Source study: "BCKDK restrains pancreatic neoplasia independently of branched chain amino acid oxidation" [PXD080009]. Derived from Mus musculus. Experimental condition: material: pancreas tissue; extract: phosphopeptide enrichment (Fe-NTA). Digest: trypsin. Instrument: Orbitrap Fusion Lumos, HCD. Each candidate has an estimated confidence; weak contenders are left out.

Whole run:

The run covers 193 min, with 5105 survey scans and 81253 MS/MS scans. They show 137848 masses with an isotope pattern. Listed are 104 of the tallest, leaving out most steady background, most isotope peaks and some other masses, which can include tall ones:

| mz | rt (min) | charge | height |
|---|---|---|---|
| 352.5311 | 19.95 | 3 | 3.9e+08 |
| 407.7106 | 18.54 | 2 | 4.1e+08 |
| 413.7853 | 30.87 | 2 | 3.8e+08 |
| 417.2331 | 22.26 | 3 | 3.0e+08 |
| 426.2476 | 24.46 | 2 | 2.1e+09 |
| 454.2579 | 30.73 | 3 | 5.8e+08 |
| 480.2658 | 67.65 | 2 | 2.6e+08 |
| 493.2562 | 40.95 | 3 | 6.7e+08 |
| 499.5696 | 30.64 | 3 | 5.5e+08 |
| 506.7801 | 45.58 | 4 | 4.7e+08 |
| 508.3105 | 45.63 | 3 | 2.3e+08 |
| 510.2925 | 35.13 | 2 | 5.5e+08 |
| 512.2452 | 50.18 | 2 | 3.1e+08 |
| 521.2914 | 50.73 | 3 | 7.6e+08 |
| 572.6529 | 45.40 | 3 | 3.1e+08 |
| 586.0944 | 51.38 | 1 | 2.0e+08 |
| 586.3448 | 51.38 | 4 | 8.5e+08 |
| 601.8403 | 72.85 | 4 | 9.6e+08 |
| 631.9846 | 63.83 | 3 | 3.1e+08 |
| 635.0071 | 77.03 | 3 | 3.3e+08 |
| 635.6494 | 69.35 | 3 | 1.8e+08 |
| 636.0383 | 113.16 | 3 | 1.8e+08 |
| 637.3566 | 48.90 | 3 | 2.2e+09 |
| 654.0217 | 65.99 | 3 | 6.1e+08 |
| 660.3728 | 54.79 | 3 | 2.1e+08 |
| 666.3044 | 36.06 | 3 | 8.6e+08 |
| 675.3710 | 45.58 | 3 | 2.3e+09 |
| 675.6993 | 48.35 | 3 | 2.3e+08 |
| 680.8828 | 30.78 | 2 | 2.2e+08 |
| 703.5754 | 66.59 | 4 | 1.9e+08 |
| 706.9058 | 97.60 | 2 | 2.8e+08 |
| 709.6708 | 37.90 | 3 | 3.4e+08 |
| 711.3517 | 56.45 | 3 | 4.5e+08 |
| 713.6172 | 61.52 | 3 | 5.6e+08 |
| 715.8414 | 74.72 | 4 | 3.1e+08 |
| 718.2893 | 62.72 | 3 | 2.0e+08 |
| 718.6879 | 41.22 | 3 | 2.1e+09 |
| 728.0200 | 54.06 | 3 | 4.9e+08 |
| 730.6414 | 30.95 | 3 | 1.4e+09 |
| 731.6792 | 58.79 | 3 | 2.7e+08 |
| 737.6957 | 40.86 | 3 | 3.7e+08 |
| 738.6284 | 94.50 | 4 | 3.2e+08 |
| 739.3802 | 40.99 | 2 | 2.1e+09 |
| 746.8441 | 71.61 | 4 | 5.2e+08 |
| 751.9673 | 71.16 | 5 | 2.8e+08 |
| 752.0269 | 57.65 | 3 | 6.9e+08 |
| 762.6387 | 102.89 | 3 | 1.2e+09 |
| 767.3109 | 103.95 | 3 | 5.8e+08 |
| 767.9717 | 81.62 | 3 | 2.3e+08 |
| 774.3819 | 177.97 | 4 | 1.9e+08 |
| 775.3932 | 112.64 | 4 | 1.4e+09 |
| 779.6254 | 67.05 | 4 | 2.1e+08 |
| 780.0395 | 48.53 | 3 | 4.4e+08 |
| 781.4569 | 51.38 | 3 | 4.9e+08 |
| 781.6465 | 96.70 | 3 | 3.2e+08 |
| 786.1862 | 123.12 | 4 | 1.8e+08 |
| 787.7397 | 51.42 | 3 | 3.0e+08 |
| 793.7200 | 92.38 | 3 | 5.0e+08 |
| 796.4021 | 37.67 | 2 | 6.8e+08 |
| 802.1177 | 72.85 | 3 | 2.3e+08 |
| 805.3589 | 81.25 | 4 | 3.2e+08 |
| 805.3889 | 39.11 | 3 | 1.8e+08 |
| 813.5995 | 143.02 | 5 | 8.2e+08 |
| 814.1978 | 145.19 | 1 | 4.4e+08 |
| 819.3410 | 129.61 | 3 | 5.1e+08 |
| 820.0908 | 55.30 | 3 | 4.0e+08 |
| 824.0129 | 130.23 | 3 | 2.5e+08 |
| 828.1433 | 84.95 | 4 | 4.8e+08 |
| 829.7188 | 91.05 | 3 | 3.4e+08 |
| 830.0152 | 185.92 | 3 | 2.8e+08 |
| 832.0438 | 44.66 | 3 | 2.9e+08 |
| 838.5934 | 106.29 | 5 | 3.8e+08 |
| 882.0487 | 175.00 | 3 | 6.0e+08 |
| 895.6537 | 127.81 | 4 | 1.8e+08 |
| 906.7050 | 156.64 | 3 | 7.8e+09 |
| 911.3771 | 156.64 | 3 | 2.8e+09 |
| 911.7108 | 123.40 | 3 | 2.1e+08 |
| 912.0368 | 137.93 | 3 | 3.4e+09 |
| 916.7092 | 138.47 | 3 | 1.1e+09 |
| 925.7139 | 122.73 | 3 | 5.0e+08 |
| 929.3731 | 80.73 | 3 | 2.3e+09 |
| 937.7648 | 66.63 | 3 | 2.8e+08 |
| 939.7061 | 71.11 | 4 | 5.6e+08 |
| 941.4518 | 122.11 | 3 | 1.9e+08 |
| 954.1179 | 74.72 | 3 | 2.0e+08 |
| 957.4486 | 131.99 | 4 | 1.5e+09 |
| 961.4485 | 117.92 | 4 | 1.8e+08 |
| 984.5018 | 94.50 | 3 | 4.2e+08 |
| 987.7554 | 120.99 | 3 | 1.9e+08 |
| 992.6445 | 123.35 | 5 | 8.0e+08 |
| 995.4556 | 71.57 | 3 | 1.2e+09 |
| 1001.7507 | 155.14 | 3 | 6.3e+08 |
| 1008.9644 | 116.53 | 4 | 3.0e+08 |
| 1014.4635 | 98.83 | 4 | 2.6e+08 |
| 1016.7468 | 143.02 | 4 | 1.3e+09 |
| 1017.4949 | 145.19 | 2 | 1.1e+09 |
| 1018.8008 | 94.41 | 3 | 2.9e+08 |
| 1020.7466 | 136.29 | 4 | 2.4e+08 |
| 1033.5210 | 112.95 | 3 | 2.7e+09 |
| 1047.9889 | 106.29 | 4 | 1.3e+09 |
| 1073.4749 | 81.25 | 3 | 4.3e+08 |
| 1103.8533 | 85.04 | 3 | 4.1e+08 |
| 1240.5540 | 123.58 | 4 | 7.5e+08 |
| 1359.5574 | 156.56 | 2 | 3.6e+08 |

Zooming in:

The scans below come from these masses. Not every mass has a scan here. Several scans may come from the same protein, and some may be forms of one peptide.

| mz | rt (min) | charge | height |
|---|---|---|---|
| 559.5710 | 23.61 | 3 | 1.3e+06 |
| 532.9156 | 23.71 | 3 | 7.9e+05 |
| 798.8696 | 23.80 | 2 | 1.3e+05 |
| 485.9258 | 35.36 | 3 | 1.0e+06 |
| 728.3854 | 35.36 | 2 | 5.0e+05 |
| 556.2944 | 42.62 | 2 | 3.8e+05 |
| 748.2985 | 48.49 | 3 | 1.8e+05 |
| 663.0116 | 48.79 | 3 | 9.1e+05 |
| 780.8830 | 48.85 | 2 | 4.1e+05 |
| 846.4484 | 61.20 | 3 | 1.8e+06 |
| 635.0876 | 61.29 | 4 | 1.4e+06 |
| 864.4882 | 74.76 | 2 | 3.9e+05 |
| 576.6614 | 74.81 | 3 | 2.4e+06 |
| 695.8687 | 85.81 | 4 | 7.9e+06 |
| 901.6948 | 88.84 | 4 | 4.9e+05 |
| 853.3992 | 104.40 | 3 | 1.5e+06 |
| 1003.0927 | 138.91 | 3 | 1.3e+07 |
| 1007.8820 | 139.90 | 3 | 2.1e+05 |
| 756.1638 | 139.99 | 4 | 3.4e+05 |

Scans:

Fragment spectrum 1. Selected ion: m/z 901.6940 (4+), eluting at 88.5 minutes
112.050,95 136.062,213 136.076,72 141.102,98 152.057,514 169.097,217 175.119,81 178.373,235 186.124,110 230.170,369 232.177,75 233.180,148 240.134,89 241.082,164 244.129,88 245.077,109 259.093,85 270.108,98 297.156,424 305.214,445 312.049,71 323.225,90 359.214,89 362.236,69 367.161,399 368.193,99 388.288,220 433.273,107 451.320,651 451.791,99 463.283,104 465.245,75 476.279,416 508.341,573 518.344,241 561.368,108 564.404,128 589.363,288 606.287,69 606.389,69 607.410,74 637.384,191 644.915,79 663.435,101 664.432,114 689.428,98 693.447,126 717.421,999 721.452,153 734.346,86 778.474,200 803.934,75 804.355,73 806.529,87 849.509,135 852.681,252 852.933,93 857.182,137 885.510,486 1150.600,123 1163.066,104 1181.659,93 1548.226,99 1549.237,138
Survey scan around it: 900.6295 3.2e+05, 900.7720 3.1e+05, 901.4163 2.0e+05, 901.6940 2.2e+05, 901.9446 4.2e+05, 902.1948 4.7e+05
Candidates, best first: no peptide assigned

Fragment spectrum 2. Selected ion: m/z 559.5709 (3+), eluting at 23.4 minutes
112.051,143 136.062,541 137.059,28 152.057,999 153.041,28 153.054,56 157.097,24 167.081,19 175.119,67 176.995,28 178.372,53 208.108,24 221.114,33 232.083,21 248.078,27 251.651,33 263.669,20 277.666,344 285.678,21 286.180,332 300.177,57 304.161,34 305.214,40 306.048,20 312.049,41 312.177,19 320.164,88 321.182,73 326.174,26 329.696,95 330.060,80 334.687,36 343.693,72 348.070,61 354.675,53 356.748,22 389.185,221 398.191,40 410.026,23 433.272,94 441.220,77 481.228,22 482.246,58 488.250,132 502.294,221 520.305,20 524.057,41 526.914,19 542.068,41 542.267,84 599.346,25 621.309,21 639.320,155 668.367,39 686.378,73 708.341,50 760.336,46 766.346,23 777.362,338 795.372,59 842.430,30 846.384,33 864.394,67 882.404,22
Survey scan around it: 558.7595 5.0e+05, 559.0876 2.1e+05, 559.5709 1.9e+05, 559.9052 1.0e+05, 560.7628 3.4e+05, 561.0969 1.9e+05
Candidates, best first:
#1 (+304.21)-QS(+79.97)PSSS(+79.97)PTHER (98%)
Source protein: Choline-phosphate cytidylyltransferase A (Pcyt1a, P49586)
Assignments: [(175.119, "y1"), (221.114, "y3²⁺"), (304.161, "y2"), (305.214, "tag ion"), (320.164, "y5²⁺"), (354.675, "y6-H3PO4²⁺"), (398.191, "y7-H3PO4²⁺"), (433.272, "b1"), (441.220, "y3"), (502.294, "b2-H3PO4"), (526.914, "precursor-H3PO4³⁺"), (542.267, "y4"), (599.346, "b3-H3PO4"), (621.309, "y5-H2O"), (639.320, "y5"), (686.378, "b4-H3PO4"), (708.341, "y6-H3PO4"), (766.346, "b4-H2O"), (795.372, "y7-H3PO4"), (882.404, "y8-H3PO4")]

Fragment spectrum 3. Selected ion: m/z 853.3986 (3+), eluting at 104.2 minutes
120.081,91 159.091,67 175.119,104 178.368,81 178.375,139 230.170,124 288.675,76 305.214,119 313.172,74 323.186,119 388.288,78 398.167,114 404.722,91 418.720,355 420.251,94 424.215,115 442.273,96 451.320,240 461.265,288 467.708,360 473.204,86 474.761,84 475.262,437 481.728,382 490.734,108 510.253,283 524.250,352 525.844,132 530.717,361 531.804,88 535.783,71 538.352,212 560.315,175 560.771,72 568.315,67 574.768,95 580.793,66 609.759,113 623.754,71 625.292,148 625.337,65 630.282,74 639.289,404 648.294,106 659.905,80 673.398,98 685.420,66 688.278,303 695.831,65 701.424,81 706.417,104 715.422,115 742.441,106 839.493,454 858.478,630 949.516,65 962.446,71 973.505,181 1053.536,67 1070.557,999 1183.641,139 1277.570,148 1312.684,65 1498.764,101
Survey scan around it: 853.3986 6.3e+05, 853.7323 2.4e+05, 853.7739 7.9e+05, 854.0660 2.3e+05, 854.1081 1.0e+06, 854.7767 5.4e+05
Candidates, best first:
#1 (+304.21)-RDS(+79.97)SDDWEIPDGQITVGQR (90%)
#2 (+304.21)-RDSS(+79.97)DDWEIPDGQITVGQR (10%)
The site of the modification is ambiguous.
Source protein: Serine/threonine-protein kinase B-raf (Braf, P28028)
Assignments (first sequence): [(159.091, "imm. W"), (175.119, "y1"), (288.675, "b2²⁺"), (305.214, "tag ion"), (323.186, "b3-H3PO4²⁺"), (398.167, "int PDGQ"), (424.215, "b5-H3PO4²⁺"), (473.204, "b5²⁺"), (481.728, "b6-H3PO4²⁺"), (530.717, "b6²⁺"), (535.783, "y10²⁺"), (560.315, "y5"), (574.768, "b7-H3PO4²⁺"), (623.754, "b7²⁺"), (639.289, "b8-H3PO4²⁺"), (673.398, "y6"), (688.278, "b8²⁺"), (695.831, "b9-H3PO4²⁺"), (858.478, "y8"), (962.446, "b6-H3PO4"), (973.505, "y9"), (1053.536, "y10-NH3"), (1070.557, "y10"), (1183.641, "y11"), (1277.570, "b8-H3PO4"), (1312.684, "y12"), (1498.764, "y13")]

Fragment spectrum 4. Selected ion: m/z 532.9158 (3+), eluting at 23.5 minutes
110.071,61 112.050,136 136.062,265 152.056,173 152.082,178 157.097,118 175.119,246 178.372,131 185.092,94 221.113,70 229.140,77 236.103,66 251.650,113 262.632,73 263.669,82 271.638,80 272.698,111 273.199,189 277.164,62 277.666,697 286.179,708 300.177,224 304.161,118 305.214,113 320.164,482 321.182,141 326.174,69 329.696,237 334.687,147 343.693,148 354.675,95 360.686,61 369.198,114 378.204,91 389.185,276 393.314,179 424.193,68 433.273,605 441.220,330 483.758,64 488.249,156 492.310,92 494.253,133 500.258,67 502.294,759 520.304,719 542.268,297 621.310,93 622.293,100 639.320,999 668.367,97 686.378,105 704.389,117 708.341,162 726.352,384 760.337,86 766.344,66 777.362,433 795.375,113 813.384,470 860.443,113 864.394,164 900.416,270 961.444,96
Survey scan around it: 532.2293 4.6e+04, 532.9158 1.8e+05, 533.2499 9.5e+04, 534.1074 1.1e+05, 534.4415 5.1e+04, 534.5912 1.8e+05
Compared with scan 2, this peptide measures about 79.97 Da lighter. Shared peaks include that scan's b1, y1, y2, y3, y3²⁺, y4, y5 and y5²⁺.
Candidates, best first:
#1 (+304.21)-QS(+79.97)PSSSPTHER (95%)
Source protein: Choline-phosphate cytidylyltransferase A (Pcyt1a, P49586)
Assignments: [(110.071, "imm. H"), (157.097, "int PS-CO"), (175.119, "y1"), (185.092, "int PS"), (221.113, "y3²⁺"), (262.632, "y4-H2O²⁺"), (271.638, "y4²⁺"), (304.161, "y2"), (305.214, "tag ion"), (320.164, "y5²⁺"), (354.675, "y6-H2O²⁺"), (424.193, "y3-NH3"), (433.273, "b1"), (441.220, "y3"), (500.258, "precursor-H3PO4³⁺"), (502.294, "b2-H3PO4"), (542.268, "y4"), (621.310, "y5-H2O"), (622.293, "y5-NH3"), (639.320, "y5"), (686.378, "b4-H3PO4"), (708.341, "y6-H2O"), (726.352, "y6"), (766.344, "b4-H2O"), (795.375, "y7-H2O"), (813.384, "y7"), (860.443, "b6-H3PO4"), (900.416, "y8")]

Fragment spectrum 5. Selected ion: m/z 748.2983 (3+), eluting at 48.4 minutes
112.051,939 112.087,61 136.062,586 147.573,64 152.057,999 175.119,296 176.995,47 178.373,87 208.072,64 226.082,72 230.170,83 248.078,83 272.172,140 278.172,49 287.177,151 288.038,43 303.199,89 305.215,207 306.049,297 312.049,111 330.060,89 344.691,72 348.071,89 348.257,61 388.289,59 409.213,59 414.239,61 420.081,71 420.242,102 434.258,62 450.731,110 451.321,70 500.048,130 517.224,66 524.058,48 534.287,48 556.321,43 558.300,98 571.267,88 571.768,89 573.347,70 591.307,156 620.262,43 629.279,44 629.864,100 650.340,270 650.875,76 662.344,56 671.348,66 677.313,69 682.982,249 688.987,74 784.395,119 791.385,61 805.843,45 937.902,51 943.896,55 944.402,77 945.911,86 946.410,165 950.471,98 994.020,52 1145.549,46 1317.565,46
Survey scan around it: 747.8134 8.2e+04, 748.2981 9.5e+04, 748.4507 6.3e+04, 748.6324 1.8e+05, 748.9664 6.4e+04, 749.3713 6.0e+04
Candidates, best first:
#1 (+304.21)-DNGAEDS(+79.97)GDT(+79.97)EDELRR (99%)
Source protein: DNA repair protein XRCC1 (Xrcc1, Q60596)
Assignments: [(112.087, "imm. R-NH3"), (175.119, "y1"), (278.172, "y4-H2O²⁺"), (287.177, "y4²⁺"), (305.215, "tag ion"), (344.691, "y5²⁺"), (409.213, "y6²⁺"), (420.242, "b1"), (450.731, "y7-H3PO4²⁺"), (534.287, "b2"), (556.321, "y4-NH3"), (573.347, "y4"), (591.307, "b3"), (662.344, "b4"), (671.348, "y5-NH3"), (791.385, "b5")]

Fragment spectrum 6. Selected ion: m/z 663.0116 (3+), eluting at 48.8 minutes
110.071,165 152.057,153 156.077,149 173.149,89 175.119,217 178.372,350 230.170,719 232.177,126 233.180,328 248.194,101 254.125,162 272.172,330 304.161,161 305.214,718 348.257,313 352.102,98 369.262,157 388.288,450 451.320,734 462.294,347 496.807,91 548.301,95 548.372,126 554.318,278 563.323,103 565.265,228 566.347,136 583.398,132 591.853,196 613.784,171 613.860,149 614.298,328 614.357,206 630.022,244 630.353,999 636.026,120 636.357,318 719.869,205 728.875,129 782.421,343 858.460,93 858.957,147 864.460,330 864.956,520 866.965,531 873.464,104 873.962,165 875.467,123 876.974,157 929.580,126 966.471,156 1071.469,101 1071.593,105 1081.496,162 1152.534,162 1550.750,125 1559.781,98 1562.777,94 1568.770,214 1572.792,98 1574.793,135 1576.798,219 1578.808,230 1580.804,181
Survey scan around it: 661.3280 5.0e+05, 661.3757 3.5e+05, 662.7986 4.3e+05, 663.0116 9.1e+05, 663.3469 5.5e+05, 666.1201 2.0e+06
Candidates, best first:
#1 (+304.21)-K(+304.21)ADS(+79.97)DSEDK(+304.21) (99%)
Source protein: Chromobox protein homolog 1 (Cbx1, P83917)
Assignments: [(305.214, "tag ion"), (369.262, "b1²⁺"), (451.320, "y1"), (462.294, "b3²⁺"), (496.807, "b4-H3PO4²⁺"), (554.318, "b5-H3PO4²⁺"), (566.347, "y2"), (630.353, "precursor-H3PO4³⁺"), (719.869, "b8-H3PO4²⁺"), (782.421, "y4"), (966.471, "y6-H3PO4"), (1081.496, "y7-H3PO4"), (1152.534, "y8-H3PO4")]

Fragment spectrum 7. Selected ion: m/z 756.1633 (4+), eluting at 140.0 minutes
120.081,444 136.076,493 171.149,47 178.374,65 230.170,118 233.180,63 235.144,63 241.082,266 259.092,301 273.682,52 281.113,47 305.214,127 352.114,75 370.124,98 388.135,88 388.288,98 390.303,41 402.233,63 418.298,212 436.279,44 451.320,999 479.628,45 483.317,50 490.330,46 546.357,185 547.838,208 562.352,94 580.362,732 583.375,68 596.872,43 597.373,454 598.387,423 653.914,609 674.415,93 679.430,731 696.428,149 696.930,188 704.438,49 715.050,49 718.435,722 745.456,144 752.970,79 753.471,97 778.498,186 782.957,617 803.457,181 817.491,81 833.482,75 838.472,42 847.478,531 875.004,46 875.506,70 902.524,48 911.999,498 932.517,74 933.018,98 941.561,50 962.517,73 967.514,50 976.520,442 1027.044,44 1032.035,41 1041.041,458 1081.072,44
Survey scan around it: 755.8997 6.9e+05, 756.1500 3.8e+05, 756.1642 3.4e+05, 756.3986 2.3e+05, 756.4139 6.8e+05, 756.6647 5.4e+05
Candidates, best first:
#1 (+304.21)-K(+304.21)VEEVLEEEEEEYVVEK(+304.21) (99%)
Source protein: Chromobox protein homolog 1 (Cbx1, P83917)
Assignments: [(136.076, "imm. Y"), (241.082, "int EE-H2O"), (259.092, "int EE"), (305.214, "tag ion"), (370.124, "int EEE-H2O"), (388.135, "int EEE"), (451.320, "y1"), (483.317, "b3²⁺"), (547.838, "b4²⁺"), (562.352, "y2-H2O"), (580.362, "y2"), (597.373, "b5²⁺"), (653.914, "b6²⁺"), (679.430, "y3"), (718.435, "b7²⁺"), (778.498, "y4"), (782.957, "b8²⁺"), (838.472, "b9-H2O²⁺"), (847.478, "b9²⁺"), (911.999, "b10²⁺"), (941.561, "y5"), (967.514, "b11-H2O²⁺"), (976.520, "b11²⁺"), (1032.035, "b12-H2O²⁺"), (1041.041, "b12²⁺")]

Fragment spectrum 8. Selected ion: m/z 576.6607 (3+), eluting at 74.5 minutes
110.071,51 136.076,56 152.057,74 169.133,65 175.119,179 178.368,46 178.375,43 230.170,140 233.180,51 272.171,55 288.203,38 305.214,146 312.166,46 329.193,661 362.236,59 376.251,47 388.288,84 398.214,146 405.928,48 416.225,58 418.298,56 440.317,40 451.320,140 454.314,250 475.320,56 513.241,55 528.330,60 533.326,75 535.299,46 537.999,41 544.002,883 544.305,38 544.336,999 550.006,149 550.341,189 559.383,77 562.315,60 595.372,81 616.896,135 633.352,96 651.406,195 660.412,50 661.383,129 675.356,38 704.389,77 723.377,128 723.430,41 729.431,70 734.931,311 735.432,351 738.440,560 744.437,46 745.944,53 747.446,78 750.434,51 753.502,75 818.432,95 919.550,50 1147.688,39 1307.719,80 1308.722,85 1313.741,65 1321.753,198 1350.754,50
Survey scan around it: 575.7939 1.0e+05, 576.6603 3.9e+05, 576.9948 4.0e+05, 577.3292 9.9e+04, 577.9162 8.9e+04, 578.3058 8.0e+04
Candidates, best first:
#1 (+304.21)-GLK(+304.21)PLDS(+79.97)PGR (99%)
Source protein: Thyroid hormone receptor interactor 11 (Trip11, B2RY51)
Assignments: [(175.119, "y1"), (305.214, "tag ion"), (312.166, "y3-NH3"), (329.193, "y3"), (362.236, "b1"), (398.214, "y4-H3PO4"), (454.314, "b3²⁺"), (475.320, "b2"), (513.241, "y5-H3PO4"), (544.002, "precursor-H3PO4³⁺"), (544.336, "precursor-H3PO4³⁺ 13C"), (559.383, "b5²⁺"), (616.896, "b6²⁺"), (651.406, "b7-H3PO4²⁺"), (675.356, "y9-NH3²⁺"), (723.377, "y7-H3PO4")]

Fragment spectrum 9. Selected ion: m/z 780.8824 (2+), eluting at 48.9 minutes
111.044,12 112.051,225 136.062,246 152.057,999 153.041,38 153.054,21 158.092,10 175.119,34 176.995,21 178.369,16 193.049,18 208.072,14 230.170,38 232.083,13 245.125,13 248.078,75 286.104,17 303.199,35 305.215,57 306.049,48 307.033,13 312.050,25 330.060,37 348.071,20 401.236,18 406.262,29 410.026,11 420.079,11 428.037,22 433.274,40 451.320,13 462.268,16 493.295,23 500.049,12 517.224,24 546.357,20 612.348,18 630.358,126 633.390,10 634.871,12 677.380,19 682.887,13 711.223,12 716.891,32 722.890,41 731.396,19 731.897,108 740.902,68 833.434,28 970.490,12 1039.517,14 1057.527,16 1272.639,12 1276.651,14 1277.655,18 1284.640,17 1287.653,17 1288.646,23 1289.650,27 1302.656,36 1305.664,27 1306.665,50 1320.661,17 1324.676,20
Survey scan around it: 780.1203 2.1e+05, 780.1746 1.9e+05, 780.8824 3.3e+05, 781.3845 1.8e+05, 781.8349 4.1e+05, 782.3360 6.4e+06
Candidates, best first:
#1 (+304.21)-TSPSSS(+79.97)PASLSR (90%)
#2 (+304.21)-TSPSS(+79.97)SPASLSR (10%)
The site of the modification is ambiguous.
Source protein: Choline-phosphate cytidylyltransferase A (Pcyt1a, P49586)
Assignments (first sequence): [(158.092, "y1-NH3"), (175.119, "y1"), (245.125, "y2-NH3"), (305.215, "tag ion"), (406.262, "b1"), (462.268, "y4"), (493.295, "b2"), (612.348, "y6-H2O"), (630.358, "y6"), (677.380, "b4"), (731.897, "precursor-H3PO4²⁺"), (833.434, "b6-H3PO4"), (970.490, "y10-H3PO4"), (1057.527, "y11-H3PO4")]

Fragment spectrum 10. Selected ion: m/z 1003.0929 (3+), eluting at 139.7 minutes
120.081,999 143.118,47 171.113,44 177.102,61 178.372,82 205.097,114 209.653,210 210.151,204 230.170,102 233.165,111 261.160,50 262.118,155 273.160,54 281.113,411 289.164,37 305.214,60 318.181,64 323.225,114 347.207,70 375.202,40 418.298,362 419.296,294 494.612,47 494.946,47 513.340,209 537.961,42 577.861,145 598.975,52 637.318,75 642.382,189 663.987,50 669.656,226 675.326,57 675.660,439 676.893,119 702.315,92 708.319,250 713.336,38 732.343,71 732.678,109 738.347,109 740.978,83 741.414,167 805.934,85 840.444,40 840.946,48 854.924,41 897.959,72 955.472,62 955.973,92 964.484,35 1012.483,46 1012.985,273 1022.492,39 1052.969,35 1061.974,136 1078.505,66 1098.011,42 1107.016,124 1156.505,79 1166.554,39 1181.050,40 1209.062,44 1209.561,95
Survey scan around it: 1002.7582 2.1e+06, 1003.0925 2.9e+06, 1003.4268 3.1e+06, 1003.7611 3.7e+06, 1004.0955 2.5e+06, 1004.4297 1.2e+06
Candidates, best first: no reliable match

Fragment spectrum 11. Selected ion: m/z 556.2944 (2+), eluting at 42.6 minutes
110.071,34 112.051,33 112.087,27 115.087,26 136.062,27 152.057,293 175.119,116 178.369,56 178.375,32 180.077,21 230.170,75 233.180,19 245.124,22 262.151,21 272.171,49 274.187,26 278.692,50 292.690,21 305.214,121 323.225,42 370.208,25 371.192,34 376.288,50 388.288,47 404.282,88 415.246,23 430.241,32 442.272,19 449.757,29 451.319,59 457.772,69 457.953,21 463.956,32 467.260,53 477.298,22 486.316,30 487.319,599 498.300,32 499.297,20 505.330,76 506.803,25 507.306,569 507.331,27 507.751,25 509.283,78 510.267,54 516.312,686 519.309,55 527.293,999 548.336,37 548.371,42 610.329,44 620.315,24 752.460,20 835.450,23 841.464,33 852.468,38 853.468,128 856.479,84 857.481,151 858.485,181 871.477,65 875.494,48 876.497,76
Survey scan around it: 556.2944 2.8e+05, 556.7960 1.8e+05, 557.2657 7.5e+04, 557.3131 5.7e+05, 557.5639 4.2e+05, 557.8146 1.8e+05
Candidates, best first:
#1 (+304.21)-VT(+79.97)PPASR (85%)
Source protein: Coiled-coil-helix-coiled-coil-helix domain-containing protein 2 (Chchd2, Q9D1L0)
Assignments: [(112.087, "imm. R-NH3"), (175.119, "y1"), (245.124, "y2-NH3"), (262.151, "y2"), (305.214, "tag ion"), (376.288, "a1"), (404.282, "b1"), (430.241, "y4"), (487.319, "b2-H3PO4"), (507.306, "precursor-H3PO4²⁺"), (509.283, "y5-H2O"), (510.267, "y5-NH3"), (527.293, "y5"), (610.329, "y6-H3PO4"), (752.460, "b5-H3PO4")]

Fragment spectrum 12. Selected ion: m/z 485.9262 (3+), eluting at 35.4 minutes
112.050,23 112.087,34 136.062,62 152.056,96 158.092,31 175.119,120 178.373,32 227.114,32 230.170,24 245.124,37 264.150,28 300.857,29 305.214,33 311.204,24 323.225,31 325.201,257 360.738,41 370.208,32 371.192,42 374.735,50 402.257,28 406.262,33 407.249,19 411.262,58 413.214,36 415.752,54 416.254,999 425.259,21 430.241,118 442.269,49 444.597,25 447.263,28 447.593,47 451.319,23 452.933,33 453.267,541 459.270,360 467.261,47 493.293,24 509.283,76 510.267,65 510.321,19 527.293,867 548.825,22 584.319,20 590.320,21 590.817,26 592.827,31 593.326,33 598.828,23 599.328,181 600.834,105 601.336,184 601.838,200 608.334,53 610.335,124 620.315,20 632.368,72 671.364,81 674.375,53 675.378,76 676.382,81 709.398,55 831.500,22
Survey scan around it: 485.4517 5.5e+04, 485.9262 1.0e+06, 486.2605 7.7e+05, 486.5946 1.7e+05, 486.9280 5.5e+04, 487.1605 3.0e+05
Against scan 11, this peptide measures about 344.18 Da heavier. Shared peaks include that scan's y1, y4 and y5.
Candidates, best first:
#1 (+304.21)-TSRVT(+79.97)PPASR (99%)
Source protein: Coiled-coil-helix-coiled-coil-helix domain-containing protein 2 (Chchd2, Q9D1L0)
Assignments: [(112.087, "imm. R-NH3"), (158.092, "y1-NH3"), (175.119, "y1"), (245.124, "y2-NH3"), (264.150, "y5²⁺"), (305.214, "tag ion"), (325.201, "b3²⁺"), (374.735, "b4²⁺"), (406.262, "b1"), (413.214, "y4-NH3"), (416.254, "b5-H3PO4²⁺"), (430.241, "y4"), (453.267, "precursor-H3PO4³⁺"), (493.293, "b2"), (509.283, "y5-H2O"), (510.267, "y5-NH3"), (527.293, "y5"), (548.825, "b8-H3PO4²⁺"), (610.335, "y6-H3PO4"), (632.368, "b3-NH3"), (709.398, "y7-H3PO4"), (831.500, "b5-H3PO4")]

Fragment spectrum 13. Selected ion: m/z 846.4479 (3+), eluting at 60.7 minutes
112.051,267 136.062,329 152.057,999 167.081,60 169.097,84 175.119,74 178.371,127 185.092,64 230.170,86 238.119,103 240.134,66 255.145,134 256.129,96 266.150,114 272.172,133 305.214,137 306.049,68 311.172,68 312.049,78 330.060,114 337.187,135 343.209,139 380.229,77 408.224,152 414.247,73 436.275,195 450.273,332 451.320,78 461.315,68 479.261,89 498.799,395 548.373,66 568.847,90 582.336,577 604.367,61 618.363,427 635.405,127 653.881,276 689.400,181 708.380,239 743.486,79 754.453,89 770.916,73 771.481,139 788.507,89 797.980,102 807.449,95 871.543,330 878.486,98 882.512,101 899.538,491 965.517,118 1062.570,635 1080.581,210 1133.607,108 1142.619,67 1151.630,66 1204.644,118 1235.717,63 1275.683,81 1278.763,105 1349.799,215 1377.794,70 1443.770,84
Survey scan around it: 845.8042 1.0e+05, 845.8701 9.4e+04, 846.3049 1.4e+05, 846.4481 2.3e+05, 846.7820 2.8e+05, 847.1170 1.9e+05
Candidates, best first:
#1 (+304.21)-RAPAAQPPAAAAPSAVGS(+79.97)PAAAPR (99%)
Source protein: Coiled-coil-helix-coiled-coil-helix domain-containing protein 2 (Chchd2, Q9D1L0)
Assignments: [(167.081, "int PS-H2O"), (169.097, "int AP"), (175.119, "y1"), (185.092, "int PS"), (238.119, "int APS-H2O"), (240.134, "int APA"), (255.145, "y2-NH3"), (256.129, "int APS"), (266.150, "int PPA"), (272.172, "y2"), (305.214, "tag ion"), (311.172, "int APAA"), (337.187, "int PPAA"), (343.209, "y3"), (408.224, "int PPAAA"), (414.247, "y4"), (450.273, "b6²⁺"), (461.315, "b1"), (479.261, "int PPAAAA"), (498.799, "b7²⁺"), (582.336, "y6"), (618.363, "b10²⁺"), (653.881, "b11²⁺"), (689.400, "b12²⁺"), (708.380, "y8-H3PO4"), (743.486, "a5"), (754.453, "b5-NH3"), (770.916, "y18-H3PO4²⁺"), (771.481, "b5"), (807.449, "y9-H3PO4"), (871.543, "a6"), (878.486, "y10-H3PO4"), (882.512, "b6-NH3"), (899.538, "b6"), (965.517, "y11-H3PO4"), (1204.644, "y14-H3PO4"), (1235.717, "b10"), (1275.683, "y15-H3PO4"), (1349.799, "a12"), (1377.794, "b12"), (1443.770, "y17-H3PO4")]

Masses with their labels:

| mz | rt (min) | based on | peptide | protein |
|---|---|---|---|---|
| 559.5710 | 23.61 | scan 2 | (+304.21)-QS(+79.97)PSSS(+79.97)PTHER | Pcyt1a |
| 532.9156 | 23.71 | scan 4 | (+304.21)-QS(+79.97)PSSSPTHER | Pcyt1a |
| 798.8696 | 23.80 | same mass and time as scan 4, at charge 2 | (+304.21)-QS(+79.97)PSSSPTHER | Pcyt1a |
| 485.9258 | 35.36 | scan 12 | (+304.21)-TSRVT(+79.97)PPASR | Chchd2 |
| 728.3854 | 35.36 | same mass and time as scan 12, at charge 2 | (+304.21)-TSRVT(+79.97)PPASR | Chchd2 |
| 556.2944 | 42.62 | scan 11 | (+304.21)-VT(+79.97)PPASR | Chchd2 |
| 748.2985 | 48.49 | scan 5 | (+304.21)-DNGAEDS(+79.97)GDT(+79.97)EDELRR | Xrcc1 |
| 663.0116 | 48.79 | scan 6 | (+304.21)-K(+304.21)ADS(+79.97)DSEDK(+304.21) | Cbx1 |
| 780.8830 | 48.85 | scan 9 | (+304.21)-TSPSSS(+79.97)PASLSR (site uncertain) | Pcyt1a |
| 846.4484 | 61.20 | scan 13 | (+304.21)-RAPAAQPPAAAAPSAVGS(+79.97)PAAAPR | Chchd2 |
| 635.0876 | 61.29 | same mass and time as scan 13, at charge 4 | (+304.21)-RAPAAQPPAAAAPSAVGS(+79.97)PAAAPR | Chchd2 |
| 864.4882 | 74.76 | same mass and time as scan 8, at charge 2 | (+304.21)-GLK(+304.21)PLDS(+79.97)PGR | Trip11 |
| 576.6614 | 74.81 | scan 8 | (+304.21)-GLK(+304.21)PLDS(+79.97)PGR | Trip11 |
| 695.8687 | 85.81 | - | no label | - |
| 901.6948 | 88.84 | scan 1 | no label | - |
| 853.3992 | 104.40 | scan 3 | (+304.21)-RDS(+79.97)SDDWEIPDGQITVGQR (site uncertain) | Braf |
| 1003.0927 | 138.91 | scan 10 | no label | - |
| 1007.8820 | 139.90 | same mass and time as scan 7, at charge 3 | (+304.21)-K(+304.21)VEEVLEEEEEEYVVEK(+304.21) | Cbx1 |
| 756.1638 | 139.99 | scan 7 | (+304.21)-K(+304.21)VEEVLEEEEEEYVVEK(+304.21) | Cbx1 |

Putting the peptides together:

- Scans 2, 4 and 9: 2 peptides of Choline-phosphate cytidylyltransferase A (Pcyt1a, P49586). These scans cover residues 318-328 and 342-353 of its 367 residues.
- Scans 6 and 7: 2 peptides of Chromobox protein homolog 1 (Cbx1, P83917). These scans cover residues 9-25 and 86-94 of its 185 residues.
- Scans 11, 12 and 13: 3 peptides of Coiled-coil-helix-coiled-coil-helix domain-containing protein 2 (Chchd2, Q9D1L0). These scans cover residues 9-18 and 28-51 of its 153 residues.